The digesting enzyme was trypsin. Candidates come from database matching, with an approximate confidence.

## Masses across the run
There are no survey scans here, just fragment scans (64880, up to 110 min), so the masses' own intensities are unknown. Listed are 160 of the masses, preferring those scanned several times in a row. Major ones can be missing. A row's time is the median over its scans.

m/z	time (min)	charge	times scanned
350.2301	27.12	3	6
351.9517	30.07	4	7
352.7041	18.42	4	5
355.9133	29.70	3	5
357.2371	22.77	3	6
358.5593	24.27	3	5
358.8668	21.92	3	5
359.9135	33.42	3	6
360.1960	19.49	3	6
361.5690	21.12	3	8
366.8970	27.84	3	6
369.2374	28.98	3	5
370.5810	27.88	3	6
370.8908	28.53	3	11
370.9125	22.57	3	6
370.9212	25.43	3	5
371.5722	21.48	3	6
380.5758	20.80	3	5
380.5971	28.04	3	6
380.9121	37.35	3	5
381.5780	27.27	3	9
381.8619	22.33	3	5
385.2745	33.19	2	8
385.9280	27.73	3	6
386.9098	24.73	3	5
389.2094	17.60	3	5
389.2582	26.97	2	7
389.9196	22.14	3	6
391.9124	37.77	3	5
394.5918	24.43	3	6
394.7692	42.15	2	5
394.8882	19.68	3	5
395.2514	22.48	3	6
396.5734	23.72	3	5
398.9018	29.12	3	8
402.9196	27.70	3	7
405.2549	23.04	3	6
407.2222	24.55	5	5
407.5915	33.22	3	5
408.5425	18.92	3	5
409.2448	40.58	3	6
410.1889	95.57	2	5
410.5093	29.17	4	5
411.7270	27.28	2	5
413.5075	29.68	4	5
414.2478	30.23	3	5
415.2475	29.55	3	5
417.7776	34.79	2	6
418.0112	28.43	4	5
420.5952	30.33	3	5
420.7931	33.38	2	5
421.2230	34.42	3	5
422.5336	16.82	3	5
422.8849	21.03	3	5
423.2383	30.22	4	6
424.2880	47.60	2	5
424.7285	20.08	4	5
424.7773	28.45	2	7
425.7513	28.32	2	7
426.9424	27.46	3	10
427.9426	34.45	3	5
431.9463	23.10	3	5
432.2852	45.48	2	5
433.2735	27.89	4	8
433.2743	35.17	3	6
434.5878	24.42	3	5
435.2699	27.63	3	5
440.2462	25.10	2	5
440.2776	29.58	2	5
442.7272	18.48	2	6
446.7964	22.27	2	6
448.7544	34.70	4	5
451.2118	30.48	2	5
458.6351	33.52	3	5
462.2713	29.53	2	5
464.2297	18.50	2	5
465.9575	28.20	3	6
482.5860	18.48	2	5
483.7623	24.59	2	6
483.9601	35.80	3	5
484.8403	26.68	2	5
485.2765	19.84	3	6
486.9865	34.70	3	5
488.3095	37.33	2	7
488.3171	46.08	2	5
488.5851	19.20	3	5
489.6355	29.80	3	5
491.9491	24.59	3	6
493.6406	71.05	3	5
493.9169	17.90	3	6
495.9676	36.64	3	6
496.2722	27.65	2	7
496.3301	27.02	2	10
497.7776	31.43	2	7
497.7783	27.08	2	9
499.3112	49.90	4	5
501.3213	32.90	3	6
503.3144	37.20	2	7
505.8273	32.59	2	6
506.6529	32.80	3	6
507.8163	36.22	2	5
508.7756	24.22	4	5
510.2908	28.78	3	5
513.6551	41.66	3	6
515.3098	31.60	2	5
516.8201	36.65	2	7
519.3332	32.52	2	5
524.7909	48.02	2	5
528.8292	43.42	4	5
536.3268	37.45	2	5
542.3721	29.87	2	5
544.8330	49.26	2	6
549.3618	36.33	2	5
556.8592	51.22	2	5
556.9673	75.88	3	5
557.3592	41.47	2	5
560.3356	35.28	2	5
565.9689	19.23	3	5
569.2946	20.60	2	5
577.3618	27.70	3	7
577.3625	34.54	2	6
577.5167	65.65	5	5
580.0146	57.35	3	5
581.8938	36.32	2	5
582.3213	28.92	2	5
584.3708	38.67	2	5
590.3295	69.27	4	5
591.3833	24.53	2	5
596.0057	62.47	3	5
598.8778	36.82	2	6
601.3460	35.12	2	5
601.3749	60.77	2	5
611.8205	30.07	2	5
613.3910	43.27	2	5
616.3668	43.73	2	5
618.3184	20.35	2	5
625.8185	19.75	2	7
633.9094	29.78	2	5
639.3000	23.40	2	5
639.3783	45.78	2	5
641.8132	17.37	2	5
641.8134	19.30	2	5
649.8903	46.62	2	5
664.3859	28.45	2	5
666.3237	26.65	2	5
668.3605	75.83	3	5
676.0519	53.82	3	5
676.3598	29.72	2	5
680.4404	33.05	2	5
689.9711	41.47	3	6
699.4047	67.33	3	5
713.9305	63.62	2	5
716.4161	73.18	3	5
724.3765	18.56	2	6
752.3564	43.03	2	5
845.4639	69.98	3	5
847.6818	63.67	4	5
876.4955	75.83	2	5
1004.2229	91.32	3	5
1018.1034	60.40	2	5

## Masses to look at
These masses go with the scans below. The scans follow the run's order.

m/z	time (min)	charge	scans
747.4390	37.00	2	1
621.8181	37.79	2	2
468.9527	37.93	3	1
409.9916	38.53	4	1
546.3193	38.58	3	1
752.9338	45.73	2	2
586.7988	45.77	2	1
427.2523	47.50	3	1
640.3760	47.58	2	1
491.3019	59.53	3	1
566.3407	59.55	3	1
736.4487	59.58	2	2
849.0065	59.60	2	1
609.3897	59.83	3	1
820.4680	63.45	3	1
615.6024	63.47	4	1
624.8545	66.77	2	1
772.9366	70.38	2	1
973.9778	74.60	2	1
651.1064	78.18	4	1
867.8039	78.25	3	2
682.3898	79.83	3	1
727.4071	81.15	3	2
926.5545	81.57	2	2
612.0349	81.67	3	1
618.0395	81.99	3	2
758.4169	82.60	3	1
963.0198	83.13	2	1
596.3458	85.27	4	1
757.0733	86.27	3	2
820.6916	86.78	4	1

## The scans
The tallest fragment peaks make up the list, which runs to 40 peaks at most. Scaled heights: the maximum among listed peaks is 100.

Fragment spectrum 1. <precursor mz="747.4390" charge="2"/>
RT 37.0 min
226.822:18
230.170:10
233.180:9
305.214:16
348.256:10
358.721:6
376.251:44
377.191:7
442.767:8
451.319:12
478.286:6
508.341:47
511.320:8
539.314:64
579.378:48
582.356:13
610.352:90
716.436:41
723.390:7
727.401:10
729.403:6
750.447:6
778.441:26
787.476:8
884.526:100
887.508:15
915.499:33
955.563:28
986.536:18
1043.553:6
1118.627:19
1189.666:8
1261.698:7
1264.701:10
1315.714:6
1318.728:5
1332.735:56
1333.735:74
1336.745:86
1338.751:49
Best candidate: [TMTpro]-AYAPAHAGK[TMTpro]
Chance of being right: 0.99
Assigned peaks: 451.319 y1, 508.341 y2, 579.378 y3, 716.436 y4, 358.721 y4++, 787.476 y5, 884.526 y6, 442.767 y6++, 955.563 y7, 478.286 y7++, 1118.627 y8, 376.251 b1, 539.314 b2, 610.352 b3, 778.441 b5, 915.499 b6, 986.536 b7, 1043.553 b8, 348.256 a1, 511.320 a2, 582.356 a3, 750.447 a5, 887.508 a6, 377.191 int. APAH, 305.214 cleaved tag

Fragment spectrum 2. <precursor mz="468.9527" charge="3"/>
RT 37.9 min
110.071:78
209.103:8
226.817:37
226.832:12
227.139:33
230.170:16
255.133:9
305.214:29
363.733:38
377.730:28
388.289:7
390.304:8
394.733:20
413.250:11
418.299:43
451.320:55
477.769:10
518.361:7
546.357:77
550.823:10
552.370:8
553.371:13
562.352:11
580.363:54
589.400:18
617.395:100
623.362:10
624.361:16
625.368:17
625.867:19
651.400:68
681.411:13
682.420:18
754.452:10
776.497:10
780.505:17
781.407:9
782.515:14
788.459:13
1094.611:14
Best candidate: [TMTpro]-LQAHAEK[TMTpro]
Chance of being right: 0.99
Assigned peaks: 451.320 y1, 580.363 y2, 651.400 y3, 788.459 y4, 394.733 y4++, 418.299 b1, 546.357 b2, 617.395 b3, 754.452 b4, 377.730 b4++, 413.250 b5++, 477.769 b6++, 562.352 y2-H2O, 390.304 a1, 518.361 a2, 589.400 a3, 209.103 int. AH, 110.071 imm H, 305.214 cleaved tag

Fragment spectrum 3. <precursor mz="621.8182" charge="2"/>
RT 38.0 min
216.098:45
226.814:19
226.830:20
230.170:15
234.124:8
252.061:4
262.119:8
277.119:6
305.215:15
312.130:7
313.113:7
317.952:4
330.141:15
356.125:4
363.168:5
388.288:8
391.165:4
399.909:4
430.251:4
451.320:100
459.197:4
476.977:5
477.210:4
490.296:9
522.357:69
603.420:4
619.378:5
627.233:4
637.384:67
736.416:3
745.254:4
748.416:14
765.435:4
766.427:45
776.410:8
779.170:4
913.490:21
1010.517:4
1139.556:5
Best candidate: NTNFEDAK[TMTpro]
Chance of being right: 0.99
Assigned peaks: 451.320 y1, 522.357 y2, 637.384 y3, 766.427 y4, 913.490 y5, 216.098 b2, 330.141 b3, 477.210 b4, 619.378 y3-H2O, 748.416 y4-H2O, 1010.517 y6-NH3, 312.130 b3-H2O, 313.113 b3-NH3, 459.197 b4-H2O, 234.124 int. NF-CO, 262.119 int. NF, 277.119 int. FE, 363.168 int. TNF, 305.215 cleaved tag

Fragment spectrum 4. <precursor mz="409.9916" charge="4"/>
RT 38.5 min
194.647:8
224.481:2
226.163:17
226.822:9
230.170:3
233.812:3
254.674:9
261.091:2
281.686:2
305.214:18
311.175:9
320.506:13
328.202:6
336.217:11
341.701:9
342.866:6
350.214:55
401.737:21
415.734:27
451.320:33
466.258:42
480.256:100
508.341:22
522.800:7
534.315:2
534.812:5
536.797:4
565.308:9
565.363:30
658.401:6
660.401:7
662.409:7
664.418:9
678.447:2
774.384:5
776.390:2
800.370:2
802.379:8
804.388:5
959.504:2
Best candidate: [TMTpro]-RTHMELGGK[TMTpro]
Chance of being right: 0.99
Assigned peaks: 451.320 y1, 226.163 y1++, 508.341 y2, 254.674 y2++, 565.363 y3, 678.447 y4, 281.686 b2++, 350.214 b3++, 233.812 b3+++, 415.734 b4++, 959.504 b5, 480.256 b5++, 320.506 b5+++, 536.797 b6++, 565.308 b7++, 341.701 b3-NH3++, 261.091 int. ME, 305.214 cleaved tag

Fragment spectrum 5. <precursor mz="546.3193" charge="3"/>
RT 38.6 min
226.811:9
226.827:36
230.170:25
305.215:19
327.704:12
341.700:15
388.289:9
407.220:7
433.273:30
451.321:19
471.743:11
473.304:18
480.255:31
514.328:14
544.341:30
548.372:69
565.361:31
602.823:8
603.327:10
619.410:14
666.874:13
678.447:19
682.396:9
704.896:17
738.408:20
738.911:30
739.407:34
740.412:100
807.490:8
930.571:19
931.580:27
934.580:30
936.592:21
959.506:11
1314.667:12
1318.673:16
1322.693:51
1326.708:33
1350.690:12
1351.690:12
Same neutral mass as scan 4, in a different charge state and at about the same time. Shared peaks include scan 4's b5, b5++, y1, y3 and y4.
Best candidate: [TMTpro]-RTHMELGGK[TMTpro]
Chance of being right: 0.98
Assigned peaks: 451.321 y1, 565.361 y3, 678.447 y4, 807.490 y5, 959.506 b5, 480.255 b5++, 682.396 b3-NH3, 341.700 b3-NH3++, 407.220 b4-NH3++, 471.743 b5-NH3++, 305.215 cleaved tag

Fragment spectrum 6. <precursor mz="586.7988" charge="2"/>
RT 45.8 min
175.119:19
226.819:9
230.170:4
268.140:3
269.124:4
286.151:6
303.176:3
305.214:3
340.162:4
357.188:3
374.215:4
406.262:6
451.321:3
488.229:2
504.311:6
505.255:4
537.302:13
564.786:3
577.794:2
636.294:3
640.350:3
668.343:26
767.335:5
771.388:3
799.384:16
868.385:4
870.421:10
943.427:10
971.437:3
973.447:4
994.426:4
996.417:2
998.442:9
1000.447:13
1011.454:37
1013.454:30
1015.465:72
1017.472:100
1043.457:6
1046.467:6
Best candidate: [TMTpro]-TMMMAQR
Chance of being right: 0.99
Assigned peaks: 175.119 y1, 303.176 y2, 374.215 y3, 505.255 y4, 636.294 y5, 767.335 y6, 406.262 b1, 537.302 b2, 668.343 b3, 799.384 b4, 870.421 b5, 286.151 y2-NH3, 357.188 y3-NH3, 488.229 y4-NH3, 640.350 a3, 771.388 a4, 577.794 precursor-H2O++, 305.214 cleaved tag

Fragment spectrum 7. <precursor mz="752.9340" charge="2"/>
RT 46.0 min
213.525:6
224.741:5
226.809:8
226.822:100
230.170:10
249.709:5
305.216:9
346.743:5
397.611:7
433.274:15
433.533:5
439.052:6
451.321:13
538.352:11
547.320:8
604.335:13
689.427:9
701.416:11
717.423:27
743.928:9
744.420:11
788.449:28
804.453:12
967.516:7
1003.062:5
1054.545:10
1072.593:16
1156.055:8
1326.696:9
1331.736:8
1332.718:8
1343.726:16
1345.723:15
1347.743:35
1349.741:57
Best candidate: [TMTpro]-QNGISYSK[TMTpro]
Chance of being right: 0.99
Assigned peaks: 451.321 y1, 538.352 y2, 701.416 y3, 788.449 y4, 1072.593 y7, 433.274 b1, 547.320 b2, 604.335 b3, 717.423 b4, 804.453 b5, 967.516 b6, 1054.545 b7, 689.427 a4, 743.928 precursor-H2O++, 744.420 precursor-NH3++, 305.216 cleaved tag

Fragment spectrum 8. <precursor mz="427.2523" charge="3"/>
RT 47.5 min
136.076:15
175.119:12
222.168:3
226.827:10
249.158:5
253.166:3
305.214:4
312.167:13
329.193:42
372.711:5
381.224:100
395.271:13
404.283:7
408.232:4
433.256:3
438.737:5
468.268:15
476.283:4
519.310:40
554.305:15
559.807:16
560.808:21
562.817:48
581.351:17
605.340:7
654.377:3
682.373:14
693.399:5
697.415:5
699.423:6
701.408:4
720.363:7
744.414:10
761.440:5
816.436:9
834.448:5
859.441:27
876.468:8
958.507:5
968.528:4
Best candidate: [TMTpro]-VDYLRPGR
Chance of being right: 0.99
Assigned peaks: 175.119 y1, 329.193 y3, 761.440 y6, 381.224 y6++, 876.468 y7, 438.737 y7++, 404.283 b1, 519.310 b2, 682.373 b3, 476.283 b5++, 312.167 y3-NH3, 468.268 y4-NH3, 581.351 y5-NH3, 744.414 y6-NH3, 372.711 y6-NH3++, 859.441 y7-NH3, 654.377 a3, 433.256 int. YLR, 136.076 imm Y, 305.214 cleaved tag

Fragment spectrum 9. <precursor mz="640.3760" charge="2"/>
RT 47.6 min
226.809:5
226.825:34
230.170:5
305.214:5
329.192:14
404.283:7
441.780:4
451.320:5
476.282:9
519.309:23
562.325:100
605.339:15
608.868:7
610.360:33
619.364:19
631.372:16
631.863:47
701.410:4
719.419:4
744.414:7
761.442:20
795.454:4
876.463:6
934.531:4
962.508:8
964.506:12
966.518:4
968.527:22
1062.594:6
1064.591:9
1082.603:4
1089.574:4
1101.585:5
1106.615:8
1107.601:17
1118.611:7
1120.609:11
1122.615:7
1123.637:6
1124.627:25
The same neutral mass as scan 8, at another charge and at about the same time. Recurring here: scan 8's b1, b2, b5++, y3, y6 and y7.
Best candidate: [TMTpro]-VDYLRPGR
Chance of being right: 0.98
Assigned peaks: 329.192 y3, 761.442 y6, 876.463 y7, 404.283 b1, 519.309 b2, 795.454 b4, 476.282 b5++, 744.414 y6-NH3, 934.531 b5-NH3, 631.372 precursor-H2O++, 631.863 precursor-NH3++, 305.214 cleaved tag

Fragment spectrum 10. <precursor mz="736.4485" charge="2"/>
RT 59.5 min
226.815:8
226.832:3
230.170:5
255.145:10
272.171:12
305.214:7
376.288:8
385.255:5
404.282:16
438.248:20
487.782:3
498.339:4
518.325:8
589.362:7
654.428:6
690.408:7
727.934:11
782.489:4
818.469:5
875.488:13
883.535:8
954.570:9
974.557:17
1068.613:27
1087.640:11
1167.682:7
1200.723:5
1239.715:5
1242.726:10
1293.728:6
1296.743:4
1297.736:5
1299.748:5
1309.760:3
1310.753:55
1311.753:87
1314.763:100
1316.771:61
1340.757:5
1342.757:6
Best candidate: [TMTpro]-VNATQGVIIPR
Chance of being right: 0.99
Assigned peaks: 272.171 y2, 385.255 y3, 498.339 y4, 654.428 y6, 782.489 y7, 883.535 y8, 954.570 y9, 1068.613 y10, 404.282 b1, 518.325 b2, 589.362 b3, 690.408 b4, 818.469 b5, 875.488 b6, 974.557 b7, 1087.640 b8, 1200.723 b9, 255.145 y2-NH3, 376.288 a1, 727.934 precursor-NH3++, 305.214 cleaved tag

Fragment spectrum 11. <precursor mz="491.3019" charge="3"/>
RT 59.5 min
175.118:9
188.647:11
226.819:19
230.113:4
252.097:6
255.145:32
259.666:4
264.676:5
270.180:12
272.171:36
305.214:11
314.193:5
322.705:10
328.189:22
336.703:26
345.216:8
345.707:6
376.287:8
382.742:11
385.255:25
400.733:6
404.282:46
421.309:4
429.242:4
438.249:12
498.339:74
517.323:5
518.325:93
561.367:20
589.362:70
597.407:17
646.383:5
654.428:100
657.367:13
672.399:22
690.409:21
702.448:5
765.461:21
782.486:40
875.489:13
The same neutral mass as scan 10, at another charge and at about the same time. The peaks in common include scan 10's b3, b4, b6, y2, y3, y4, y6 and y7.
Best candidate: [TMTpro]-VNATQGVIIPR
Chance of being right: 0.99
Assigned peaks: 175.118 y1, 272.171 y2, 385.255 y3, 498.339 y4, 597.407 y5, 654.428 y6, 782.486 y7, 404.282 b1, 518.325 b2, 589.362 b3, 690.409 b4, 875.489 b6, 255.145 y2-NH3, 765.461 y7-NH3, 672.399 b4-H2O, 376.287 a1, 561.367 a3, 230.113 int. TQ, 270.180 int. GVI, 305.214 cleaved tag

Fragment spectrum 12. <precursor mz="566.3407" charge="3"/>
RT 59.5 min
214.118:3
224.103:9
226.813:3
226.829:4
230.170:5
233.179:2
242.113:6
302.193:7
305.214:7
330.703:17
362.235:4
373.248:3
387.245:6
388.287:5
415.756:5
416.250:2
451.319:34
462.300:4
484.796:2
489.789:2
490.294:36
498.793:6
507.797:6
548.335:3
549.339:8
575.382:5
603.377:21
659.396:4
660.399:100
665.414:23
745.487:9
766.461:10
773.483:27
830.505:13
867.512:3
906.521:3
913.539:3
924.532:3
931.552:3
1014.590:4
Best candidate: [TMTpro]-GQLGIGTTVDK[TMTpro]
Chance of being right: 0.99
Assigned peaks: 451.319 y1, 665.414 y3, 766.461 y4, 867.512 y5, 924.532 y6, 362.235 b1, 490.294 b2, 603.377 b3, 660.399 b4, 773.483 b5, 830.505 b6, 931.552 b7, 548.335 y2-H2O, 906.521 y6-H2O, 913.539 b7-H2O, 1014.590 b8-H2O, 462.300 a2, 575.382 a3, 745.487 a5, 305.214 cleaved tag

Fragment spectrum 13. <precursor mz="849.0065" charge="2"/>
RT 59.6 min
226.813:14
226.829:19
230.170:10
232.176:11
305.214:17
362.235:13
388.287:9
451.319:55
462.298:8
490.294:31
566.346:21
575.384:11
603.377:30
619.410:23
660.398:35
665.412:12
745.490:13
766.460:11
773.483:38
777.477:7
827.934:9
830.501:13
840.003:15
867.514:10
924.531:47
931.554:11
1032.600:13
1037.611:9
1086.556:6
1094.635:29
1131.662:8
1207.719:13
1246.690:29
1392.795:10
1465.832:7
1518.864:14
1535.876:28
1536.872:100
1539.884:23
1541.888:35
The same neutral mass as scan 12, in a different charge state and at about the same time. Recurring here: scan 12's b5, b6, b7, y1, y3, y4, y5 and y6.
Best candidate: [TMTpro]-GQLGIGTTVDK[TMTpro]
Chance of being right: 0.99
Assigned peaks: 451.319 y1, 566.346 y2, 665.412 y3, 766.460 y4, 867.514 y5, 924.531 y6, 1037.611 y7, 1094.635 y8, 1207.719 y9, 362.235 b1, 490.294 b2, 603.377 b3, 660.398 b4, 773.483 b5, 830.501 b6, 931.554 b7, 1032.600 b8, 1131.662 b9, 1246.690 b10, 462.298 a2, 575.384 a3, 745.490 a5, 840.003 precursor-H2O++, 305.214 cleaved tag

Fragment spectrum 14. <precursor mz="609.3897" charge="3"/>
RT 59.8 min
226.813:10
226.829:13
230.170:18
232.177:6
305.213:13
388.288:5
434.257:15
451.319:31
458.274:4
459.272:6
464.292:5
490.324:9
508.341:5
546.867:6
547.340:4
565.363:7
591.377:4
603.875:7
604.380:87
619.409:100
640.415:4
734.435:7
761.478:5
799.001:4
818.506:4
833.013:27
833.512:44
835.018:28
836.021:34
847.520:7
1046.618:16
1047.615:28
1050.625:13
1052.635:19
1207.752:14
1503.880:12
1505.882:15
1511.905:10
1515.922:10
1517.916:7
Best candidate: [TMTpro]-ELK[TMTpro]LDPAK[TMTpro]
Chance of being right: 0.99
Assigned peaks: 451.319 y1, 619.409 y3, 734.435 y4, 847.520 y5, 640.415 y6++, 434.257 b1, 547.340 b2, 490.324 b3++, 546.867 b4++, 1207.752 b5, 604.380 b5++, 305.213 cleaved tag

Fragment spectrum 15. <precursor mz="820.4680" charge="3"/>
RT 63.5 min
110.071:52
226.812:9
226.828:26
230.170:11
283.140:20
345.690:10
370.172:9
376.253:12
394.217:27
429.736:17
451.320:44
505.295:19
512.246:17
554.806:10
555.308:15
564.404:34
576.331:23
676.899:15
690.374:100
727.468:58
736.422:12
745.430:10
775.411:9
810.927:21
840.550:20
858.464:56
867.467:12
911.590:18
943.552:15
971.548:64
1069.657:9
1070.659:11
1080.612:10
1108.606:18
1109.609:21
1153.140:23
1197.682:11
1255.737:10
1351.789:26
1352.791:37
Best candidate: [TMTpro]-AEANPALHPGQSAAIYLK[TMTpro]
Chance of being right: 0.99
Assigned peaks: 451.320 y1, 564.404 y2, 727.468 y3, 840.550 y4, 911.590 y5, 1069.657 y7, 1351.789 y10, 376.253 b1, 505.295 b2, 576.331 b3, 690.374 b4, 858.464 b6, 971.548 b7, 1108.606 b8, 554.806 b8++, 943.552 a7, 1080.612 a8, 283.140 int. ANP, 370.172 int. PGQS, 512.246 int. PGQSAA, 110.071 imm H, 1070.659 y7 M+1, 1109.609 b8 M+1, 1352.791 y10 M+1

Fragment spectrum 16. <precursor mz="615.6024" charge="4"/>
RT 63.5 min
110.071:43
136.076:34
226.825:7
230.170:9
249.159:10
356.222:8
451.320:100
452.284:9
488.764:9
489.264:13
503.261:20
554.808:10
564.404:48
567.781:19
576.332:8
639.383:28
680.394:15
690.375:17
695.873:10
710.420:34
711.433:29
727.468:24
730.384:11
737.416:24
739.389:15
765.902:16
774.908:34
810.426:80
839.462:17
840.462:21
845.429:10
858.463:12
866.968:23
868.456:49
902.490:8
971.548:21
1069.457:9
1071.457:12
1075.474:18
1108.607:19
The same neutral mass as scan 15, in a different charge state and at about the same time. Shared peaks include scan 15's b4, b6, b7, b8, b8++, y1, y2 and y3.
Best candidate: [TMTpro]-AEANPALHPGQSAAIYLK[TMTpro]
Chance of being right: 0.99
Assigned peaks: 451.320 y1, 564.404 y2, 727.468 y3, 576.332 b3, 690.375 b4, 858.463 b6, 971.548 b7, 1108.607 b8, 554.808 b8++, 695.873 b11++, 739.389 b12++, 774.908 b13++, 810.426 b14++, 866.968 b15++, 730.384 b12-H2O++, 765.902 b13-H2O++, 110.071 imm H, 136.076 imm Y

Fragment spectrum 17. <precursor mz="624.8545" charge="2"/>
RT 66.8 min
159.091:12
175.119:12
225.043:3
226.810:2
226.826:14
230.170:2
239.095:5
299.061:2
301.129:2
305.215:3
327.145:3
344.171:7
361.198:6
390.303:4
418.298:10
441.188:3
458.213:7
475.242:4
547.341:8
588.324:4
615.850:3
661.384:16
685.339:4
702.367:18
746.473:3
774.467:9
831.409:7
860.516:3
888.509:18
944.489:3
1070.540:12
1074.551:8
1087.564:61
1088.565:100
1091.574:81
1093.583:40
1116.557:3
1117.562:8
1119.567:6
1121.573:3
Best candidate: [TMTpro]-LENLNWR
Chance of being right: 0.99
Assigned peaks: 175.119 y1, 361.198 y2, 475.242 y3, 588.324 y4, 702.367 y5, 831.409 y6, 418.298 b1, 547.341 b2, 661.384 b3, 774.467 b4, 888.509 b5, 344.171 y2-NH3, 458.213 y3-NH3, 685.339 y5-NH3, 390.303 a1, 746.473 a4, 860.516 a5, 615.850 precursor-H2O++, 159.091 imm W, 305.215 cleaved tag

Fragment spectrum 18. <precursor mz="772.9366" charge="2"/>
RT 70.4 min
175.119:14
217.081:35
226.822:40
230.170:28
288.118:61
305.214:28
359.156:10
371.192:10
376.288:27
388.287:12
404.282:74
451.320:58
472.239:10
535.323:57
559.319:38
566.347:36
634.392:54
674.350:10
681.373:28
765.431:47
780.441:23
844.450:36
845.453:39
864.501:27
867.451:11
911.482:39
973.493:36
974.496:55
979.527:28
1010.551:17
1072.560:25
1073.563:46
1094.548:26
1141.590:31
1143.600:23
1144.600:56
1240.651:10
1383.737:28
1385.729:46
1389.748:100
Best candidate: [TMTpro]-VMVMVDDK[TMTpro]
Chance of being right: 0.99
Assigned peaks: 451.320 y1, 566.347 y2, 681.373 y3, 780.441 y4, 911.482 y5, 1010.551 y6, 1141.590 y7, 404.282 b1, 535.323 b2, 634.392 b3, 765.431 b4, 864.501 b5, 979.527 b6, 1094.548 b7, 376.288 a1, 305.214 cleaved tag

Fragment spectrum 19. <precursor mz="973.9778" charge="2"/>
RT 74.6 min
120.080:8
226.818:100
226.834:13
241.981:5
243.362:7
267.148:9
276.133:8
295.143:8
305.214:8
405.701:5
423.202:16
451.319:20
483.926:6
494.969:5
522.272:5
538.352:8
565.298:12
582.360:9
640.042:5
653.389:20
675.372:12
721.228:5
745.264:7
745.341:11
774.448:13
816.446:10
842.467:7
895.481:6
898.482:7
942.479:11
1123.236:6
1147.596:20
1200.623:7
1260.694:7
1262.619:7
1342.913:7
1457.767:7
Best candidate: FFQVYDPAYYDSK[TMTpro]
Chance of being right: 0.99
Assigned peaks: 451.319 y1, 538.352 y2, 816.446 y4, 1147.596 y7, 1262.619 y8, 295.143 b2, 423.202 b3, 522.272 b4, 565.298 y7-H2O++, 267.148 a2, 120.080 imm F, 305.214 cleaved tag

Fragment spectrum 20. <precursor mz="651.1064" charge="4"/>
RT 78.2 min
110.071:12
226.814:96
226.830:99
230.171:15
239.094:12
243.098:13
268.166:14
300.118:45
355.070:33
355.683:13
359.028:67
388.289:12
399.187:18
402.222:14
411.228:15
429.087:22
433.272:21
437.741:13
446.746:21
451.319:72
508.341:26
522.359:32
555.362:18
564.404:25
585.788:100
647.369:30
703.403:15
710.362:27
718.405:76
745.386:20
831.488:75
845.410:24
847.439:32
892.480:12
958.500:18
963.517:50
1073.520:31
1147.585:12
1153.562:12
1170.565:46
Best candidate: [TMTpro]-QVDAIIVSTSLPPEHPFYQR
Chance of being right: 0.90
Assigned peaks: 710.362 y5, 355.683 y5++, 1073.520 y8, 1170.565 y9, 585.788 y9++, 433.272 b1, 647.369 b3, 718.405 b4, 831.488 b5, 110.071 imm H

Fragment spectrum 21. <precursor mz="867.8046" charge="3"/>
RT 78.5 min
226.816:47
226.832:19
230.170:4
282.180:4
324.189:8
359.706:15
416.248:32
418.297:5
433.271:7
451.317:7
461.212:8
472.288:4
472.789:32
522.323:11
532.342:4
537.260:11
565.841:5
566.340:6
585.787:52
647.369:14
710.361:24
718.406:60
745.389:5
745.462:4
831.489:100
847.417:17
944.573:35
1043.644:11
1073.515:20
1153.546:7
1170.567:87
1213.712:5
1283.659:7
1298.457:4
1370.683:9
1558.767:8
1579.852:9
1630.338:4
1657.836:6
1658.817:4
Same neutral mass as scan 20, in a different charge state and at about the same time. Recurring here: that scan's b1, b3, b4, b5, y5, y8, y9 and y9++.
Best candidate: [TMTpro]-QVDAIIVSTSLPPEHPFYQR
Chance of being right: 0.99
Assigned peaks: 710.361 y5, 847.417 y6, 1073.515 y8, 537.260 y8++, 1170.567 y9, 585.787 y9++, 1283.659 y10, 1370.683 y11, 1558.767 y13, 1657.836 y14, 433.271 b1, 532.342 b2, 647.369 b3, 718.406 b4, 831.489 b5, 944.573 b6, 1043.644 b7, 1153.546 y9-NH3, 1213.712 b9-H2O, 461.212 int. PPEH

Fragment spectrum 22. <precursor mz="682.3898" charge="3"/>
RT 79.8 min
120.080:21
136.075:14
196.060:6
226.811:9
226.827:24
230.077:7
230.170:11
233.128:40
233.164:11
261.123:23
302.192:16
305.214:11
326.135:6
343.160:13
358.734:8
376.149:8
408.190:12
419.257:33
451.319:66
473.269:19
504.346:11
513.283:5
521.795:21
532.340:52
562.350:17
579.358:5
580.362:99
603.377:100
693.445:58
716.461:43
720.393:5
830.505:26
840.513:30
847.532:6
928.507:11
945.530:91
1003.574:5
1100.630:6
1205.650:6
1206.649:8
Best candidate: [TMTpro]-NIALNDPYFIEK[TMTpro]
Chance of being right: 0.99
Assigned peaks: 451.319 y1, 580.362 y2, 693.445 y3, 840.513 y4, 1003.574 y5, 1100.630 y6, 419.257 b1, 532.340 b2, 603.377 b3, 716.461 b4, 830.505 b5, 945.530 b6, 1205.650 b8, 562.350 y2-H2O, 928.507 b6-NH3, 504.346 a2, 230.077 int. ND, 233.128 int. PY-CO, 261.123 int. PY, 343.160 int. LND, 376.149 int. DPY, 408.190 int. PYF, 120.080 imm F, 136.075 imm Y, 305.214 cleaved tag, 1206.649 b8 M+1

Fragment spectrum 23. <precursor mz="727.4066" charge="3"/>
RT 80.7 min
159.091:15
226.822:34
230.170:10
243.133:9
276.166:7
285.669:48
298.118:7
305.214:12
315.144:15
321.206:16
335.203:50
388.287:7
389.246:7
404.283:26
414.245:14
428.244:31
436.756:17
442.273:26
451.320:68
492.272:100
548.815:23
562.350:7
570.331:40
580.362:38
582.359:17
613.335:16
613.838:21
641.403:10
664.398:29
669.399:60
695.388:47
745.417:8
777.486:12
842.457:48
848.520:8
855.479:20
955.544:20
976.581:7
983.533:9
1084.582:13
Best candidate: [TMTpro]-HQVWQIEIFDEK[TMTpro]
Chance of being right: 0.99
Assigned peaks: 451.320 y1, 580.362 y2, 695.388 y3, 842.457 y4, 955.544 y5, 1084.582 y6, 442.273 b1, 570.331 b2, 285.669 b2++, 669.399 b3, 335.203 b3++, 855.479 b4, 428.244 b4++, 983.533 b5, 492.272 b5++, 548.815 b6++, 613.335 b7++, 562.350 y2-H2O, 641.403 a3, 243.133 int. IE, 315.144 int. WQ, 159.091 imm W, 305.214 cleaved tag, 613.838 b7++ M+1
Looks chimeric with: [TMTpro]-VPYIAQVM[Oxidation]NDAPAVASTDYMK[TMTpro] [z=4] - 582.359 y2, 664.398 b3, 777.486 b4, 848.520 b5, 976.581 b6

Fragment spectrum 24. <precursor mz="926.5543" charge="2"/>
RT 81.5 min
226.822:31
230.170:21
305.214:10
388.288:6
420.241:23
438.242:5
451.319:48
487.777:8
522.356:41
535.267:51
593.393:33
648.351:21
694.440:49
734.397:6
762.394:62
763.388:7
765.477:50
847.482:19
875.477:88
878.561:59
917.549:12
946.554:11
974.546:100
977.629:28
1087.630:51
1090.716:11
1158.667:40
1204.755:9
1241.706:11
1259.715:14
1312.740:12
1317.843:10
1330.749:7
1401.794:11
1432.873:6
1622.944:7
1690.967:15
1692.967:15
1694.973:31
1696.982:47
Best candidate: [TMTpro]-DDLNLVLATAAK[TMTpro]
Chance of being right: 0.99
Assigned peaks: 451.319 y1, 522.356 y2, 593.393 y3, 694.440 y4, 765.477 y5, 878.561 y6, 977.629 y7, 1090.716 y8, 1204.755 y9, 1317.843 y10, 1432.873 y11, 420.241 b1, 535.267 b2, 648.351 b3, 762.394 b4, 875.477 b5, 974.546 b6, 1087.630 b7, 1158.667 b8, 1259.715 b9, 1330.749 b10, 1401.794 b11, 1241.706 b9-H2O, 1312.740 b10-H2O, 734.397 a4, 847.482 a5, 946.554 a6, 917.549 precursor-H2O++, 305.214 cleaved tag

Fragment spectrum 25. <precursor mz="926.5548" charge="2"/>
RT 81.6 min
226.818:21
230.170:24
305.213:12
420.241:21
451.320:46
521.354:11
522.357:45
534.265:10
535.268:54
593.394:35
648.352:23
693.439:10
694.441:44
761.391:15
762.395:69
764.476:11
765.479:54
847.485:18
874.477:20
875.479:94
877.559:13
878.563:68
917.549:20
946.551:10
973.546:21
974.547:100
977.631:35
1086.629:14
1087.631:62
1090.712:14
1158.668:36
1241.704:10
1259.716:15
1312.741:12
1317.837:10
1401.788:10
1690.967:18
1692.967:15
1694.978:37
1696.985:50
The same precursor as scan 24 and at about the same time. Shared peaks include scan 24's y2, y3, y4, y5, y6, y7, y8 and y10.
Best candidate: [TMTpro]-DDLNLVLATAAK[TMTpro]
Chance of being right: 0.99
Assigned peaks: 451.320 y1, 522.357 y2, 593.394 y3, 694.441 y4, 765.479 y5, 878.563 y6, 977.631 y7, 1090.712 y8, 1317.837 y10, 420.241 b1, 535.268 b2, 648.352 b3, 762.395 b4, 875.479 b5, 974.547 b6, 1087.631 b7, 1158.668 b8, 1259.716 b9, 1401.788 b11, 1241.704 b9-H2O, 1312.741 b10-H2O, 847.485 a5, 946.551 a6, 917.549 precursor-H2O++, 305.213 cleaved tag

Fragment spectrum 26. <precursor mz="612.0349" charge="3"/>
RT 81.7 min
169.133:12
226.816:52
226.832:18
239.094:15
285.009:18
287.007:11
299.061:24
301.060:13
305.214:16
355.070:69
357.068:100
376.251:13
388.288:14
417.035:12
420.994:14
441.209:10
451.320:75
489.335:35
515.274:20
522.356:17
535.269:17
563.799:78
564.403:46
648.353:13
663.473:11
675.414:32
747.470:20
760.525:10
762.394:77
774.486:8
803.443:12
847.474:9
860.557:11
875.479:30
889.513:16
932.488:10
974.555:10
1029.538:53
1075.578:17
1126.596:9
Relative to scan 24, this peptide measures about 18.01 Da lighter. Recurring here: that scan's b2, b3, b4, b5, b6, y1 and y2. Moved by the same mass: that scan's y5 to 747.470, y6 to 860.557.
Best candidate: [TMTpro]-DDLNLVLAT[Dehydrated]AAK[TMTpro]
Chance of being right: 0.85
Close rivals: anything else (0.15)
Assigned peaks: 451.320 y1, 522.356 y2, 747.470 y5, 860.557 y6, 535.269 b2, 648.353 b3, 762.394 b4, 875.479 b5, 974.555 b6, 305.214 cleaved tag
Looks chimeric with: [TMTpro]-AIWVDQGPVLK[TMTpro] [z=3] - 489.335 b2, 564.403 y2, 663.473 y3, 675.414 b3, 760.525 y4, 774.486 b4, 889.513 b5

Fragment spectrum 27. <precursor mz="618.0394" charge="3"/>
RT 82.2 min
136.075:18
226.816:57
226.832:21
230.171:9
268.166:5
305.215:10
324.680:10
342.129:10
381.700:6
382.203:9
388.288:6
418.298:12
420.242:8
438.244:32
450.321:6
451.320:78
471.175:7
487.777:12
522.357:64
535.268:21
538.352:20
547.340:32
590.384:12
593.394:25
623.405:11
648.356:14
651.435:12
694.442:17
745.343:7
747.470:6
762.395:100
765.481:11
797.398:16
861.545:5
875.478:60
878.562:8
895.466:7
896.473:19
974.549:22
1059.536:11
Same neutral mass as scan 25, in a different charge state. The peaks in common include that scan's b5, b6, y1, y2, y3, y4, y5 and y6.
Best candidate: [TMTpro]-DDLNLVLATAAK[TMTpro]
Chance of being right: 0.99
Assigned peaks: 451.320 y1, 522.357 y2, 593.394 y3, 694.442 y4, 765.481 y5, 878.562 y6, 420.242 b1, 535.268 b2, 648.356 b3, 762.395 b4, 875.478 b5, 974.549 b6, 747.470 y5-H2O, 861.545 y6-NH3, 305.215 cleaved tag

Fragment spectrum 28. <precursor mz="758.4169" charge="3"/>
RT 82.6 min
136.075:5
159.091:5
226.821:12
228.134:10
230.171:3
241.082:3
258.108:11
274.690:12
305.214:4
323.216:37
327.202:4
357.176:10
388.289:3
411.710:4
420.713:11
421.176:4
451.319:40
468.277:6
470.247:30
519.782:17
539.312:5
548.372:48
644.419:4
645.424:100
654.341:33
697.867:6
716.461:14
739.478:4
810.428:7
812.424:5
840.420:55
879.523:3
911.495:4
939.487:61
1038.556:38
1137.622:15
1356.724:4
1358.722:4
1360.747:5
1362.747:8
Best candidate: [TMTpro]-YADWVVVQEYAPPK[TMTpro]
Chance of being right: 0.99
Assigned peaks: 451.319 y1, 548.372 y2, 274.690 y2++, 645.424 y3, 323.216 y3++, 716.461 y4, 879.523 y5, 468.277 b1, 539.312 b2, 654.341 b3, 840.420 b4, 939.487 b5, 1038.556 b6, 1137.622 b7, 812.424 a4, 911.495 a5, 228.134 int. VQ, 258.108 int. QE, 327.202 int. VVQ, 357.176 int. VQE, 136.075 imm Y, 159.091 imm W, 305.214 cleaved tag

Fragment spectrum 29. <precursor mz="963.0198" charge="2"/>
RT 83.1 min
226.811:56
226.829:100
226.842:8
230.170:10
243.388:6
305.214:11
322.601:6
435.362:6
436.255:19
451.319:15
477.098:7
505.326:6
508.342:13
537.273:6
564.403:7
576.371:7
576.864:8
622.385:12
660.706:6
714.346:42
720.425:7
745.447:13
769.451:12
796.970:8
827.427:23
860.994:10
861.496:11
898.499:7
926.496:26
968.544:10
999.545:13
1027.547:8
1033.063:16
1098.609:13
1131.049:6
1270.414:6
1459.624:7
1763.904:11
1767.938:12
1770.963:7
Best candidate: [TMTpro]-MYDIVTEFNGK[TMTpro]
Chance of being right: 0.99
Assigned peaks: 451.319 y1, 508.342 y2, 622.385 y3, 769.451 y4, 898.499 y5, 999.545 y6, 1098.609 y7, 436.255 b1, 714.346 b3, 827.427 b4, 926.496 b5, 1027.547 b6, 305.214 cleaved tag

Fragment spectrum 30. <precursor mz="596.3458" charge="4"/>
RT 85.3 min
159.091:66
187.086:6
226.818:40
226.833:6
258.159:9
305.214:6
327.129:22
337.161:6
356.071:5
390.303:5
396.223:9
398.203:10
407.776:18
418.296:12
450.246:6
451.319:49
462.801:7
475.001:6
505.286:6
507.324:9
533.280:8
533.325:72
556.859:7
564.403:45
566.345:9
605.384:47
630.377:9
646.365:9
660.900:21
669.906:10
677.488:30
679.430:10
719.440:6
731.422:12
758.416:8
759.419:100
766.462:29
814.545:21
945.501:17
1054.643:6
Best candidate: [TMTpro]-IDPEWVEPVAQHLIK[TMTpro]
Chance of being right: 0.99
Assigned peaks: 451.319 y1, 564.403 y2, 677.488 y3, 814.545 y4, 407.776 y4++, 507.324 y6++, 556.859 y7++, 605.384 y8++, 669.906 y9++, 719.440 y10++, 418.296 b1, 533.325 b2, 630.377 b3, 759.419 b4, 945.501 b5, 660.900 y9-H2O++, 390.303 a1, 731.422 a4, 337.161 int. AQH, 396.223 int. PVAQ, 450.246 int. AQHL, 533.280 int. PVAQH, 646.365 int. PVAQHL, 159.091 imm W, 305.214 cleaved tag

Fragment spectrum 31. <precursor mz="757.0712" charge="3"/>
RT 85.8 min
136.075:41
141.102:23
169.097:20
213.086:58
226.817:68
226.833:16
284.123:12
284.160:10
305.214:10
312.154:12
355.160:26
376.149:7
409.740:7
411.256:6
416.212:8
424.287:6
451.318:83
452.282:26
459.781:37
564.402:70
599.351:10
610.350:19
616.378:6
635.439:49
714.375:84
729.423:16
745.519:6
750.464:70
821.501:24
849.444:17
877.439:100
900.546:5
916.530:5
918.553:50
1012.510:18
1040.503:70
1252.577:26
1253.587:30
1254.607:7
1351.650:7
Best candidate: [TMTpro]-FFDYYPDVPAN[Deamidated]AIK[TMTpro]
Chance of being right: 0.99
Assigned peaks: 451.318 y1, 564.402 y2, 635.439 y3, 750.464 y4, 821.501 y5, 411.256 y5++, 918.553 y6, 459.781 y6++, 452.282 b1, 599.351 b2, 714.375 b3, 877.439 b4, 1040.503 b5, 1252.577 b7, 1351.650 b8, 424.287 a1, 849.444 a4, 1012.510 a5, 141.102 int. PA-CO, 169.097 int. PA, 213.086 int. PD, 284.123 int. PAN[Deamidated], 312.154 int. PDV, 355.160 int. PAN[Deamidated]A, 376.149 int. YPD, 136.075 imm Y, 305.214 cleaved tag, 1253.587 b7 M+1

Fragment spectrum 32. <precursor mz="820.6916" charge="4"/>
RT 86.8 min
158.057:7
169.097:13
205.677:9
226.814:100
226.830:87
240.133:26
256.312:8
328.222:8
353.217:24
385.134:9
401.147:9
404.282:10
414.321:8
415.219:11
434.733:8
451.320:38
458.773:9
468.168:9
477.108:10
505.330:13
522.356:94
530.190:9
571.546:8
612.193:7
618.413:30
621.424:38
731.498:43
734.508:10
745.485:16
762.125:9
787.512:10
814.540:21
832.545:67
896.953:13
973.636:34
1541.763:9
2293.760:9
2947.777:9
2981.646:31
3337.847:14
Best candidate: [TMTpro]-VTILTPGMDEQGNMSEEGIPAALVAK[TMTpro]
Chance of being right: 0.90
Assigned peaks: 451.320 y1, 522.356 y2, 621.424 y3, 734.508 y4, 973.636 y7, 404.282 b1, 505.330 b2, 618.413 b3, 731.498 b4, 832.545 b5, 814.540 b5-H2O, 169.097 int. PA, 240.133 int. PAA, 328.222 int. TIL, 353.217 int. IPAA, 401.147 int. PGMD, 530.190 int. PGMDE

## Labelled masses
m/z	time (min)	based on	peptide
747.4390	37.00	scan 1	[TMTpro]-AYAPAHAGK[TMTpro]
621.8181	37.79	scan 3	NTNFEDAK[TMTpro]
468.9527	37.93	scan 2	[TMTpro]-LQAHAEK[TMTpro]
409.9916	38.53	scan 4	[TMTpro]-RTHMELGGK[TMTpro]
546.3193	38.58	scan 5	[TMTpro]-RTHMELGGK[TMTpro]
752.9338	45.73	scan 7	[TMTpro]-QNGISYSK[TMTpro]
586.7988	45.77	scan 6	[TMTpro]-TMMMAQR
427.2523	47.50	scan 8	[TMTpro]-VDYLRPGR
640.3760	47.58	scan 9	[TMTpro]-VDYLRPGR
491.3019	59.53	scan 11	[TMTpro]-VNATQGVIIPR
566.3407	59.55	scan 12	[TMTpro]-GQLGIGTTVDK[TMTpro]
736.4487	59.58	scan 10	[TMTpro]-VNATQGVIIPR
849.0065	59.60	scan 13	[TMTpro]-GQLGIGTTVDK[TMTpro]
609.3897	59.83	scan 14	[TMTpro]-ELK[TMTpro]LDPAK[TMTpro]
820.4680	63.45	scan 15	[TMTpro]-AEANPALHPGQSAAIYLK[TMTpro]
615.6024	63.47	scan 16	[TMTpro]-AEANPALHPGQSAAIYLK[TMTpro]
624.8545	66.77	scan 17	[TMTpro]-LENLNWR
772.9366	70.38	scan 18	[TMTpro]-VMVMVDDK[TMTpro]
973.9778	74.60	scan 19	FFQVYDPAYYDSK[TMTpro]
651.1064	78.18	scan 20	[TMTpro]-QVDAIIVSTSLPPEHPFYQR
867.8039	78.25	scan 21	[TMTpro]-QVDAIIVSTSLPPEHPFYQR
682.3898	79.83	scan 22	[TMTpro]-NIALNDPYFIEK[TMTpro]
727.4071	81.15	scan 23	[TMTpro]-HQVWQIEIFDEK[TMTpro]
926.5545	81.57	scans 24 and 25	[TMTpro]-DDLNLVLATAAK[TMTpro]
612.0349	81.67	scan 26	[TMTpro]-DDLNLVLAT[Dehydrated]AAK[TMTpro]
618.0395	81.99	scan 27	[TMTpro]-DDLNLVLATAAK[TMTpro]
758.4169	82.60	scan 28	[TMTpro]-YADWVVVQEYAPPK[TMTpro]
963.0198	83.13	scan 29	[TMTpro]-MYDIVTEFNGK[TMTpro]
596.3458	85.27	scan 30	[TMTpro]-IDPEWVEPVAQHLIK[TMTpro]
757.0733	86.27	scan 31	[TMTpro]-FFDYYPDVPAN[Deamidated]AIK[TMTpro]
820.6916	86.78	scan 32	[TMTpro]-VTILTPGMDEQGNMSEEGIPAALVAK[TMTpro]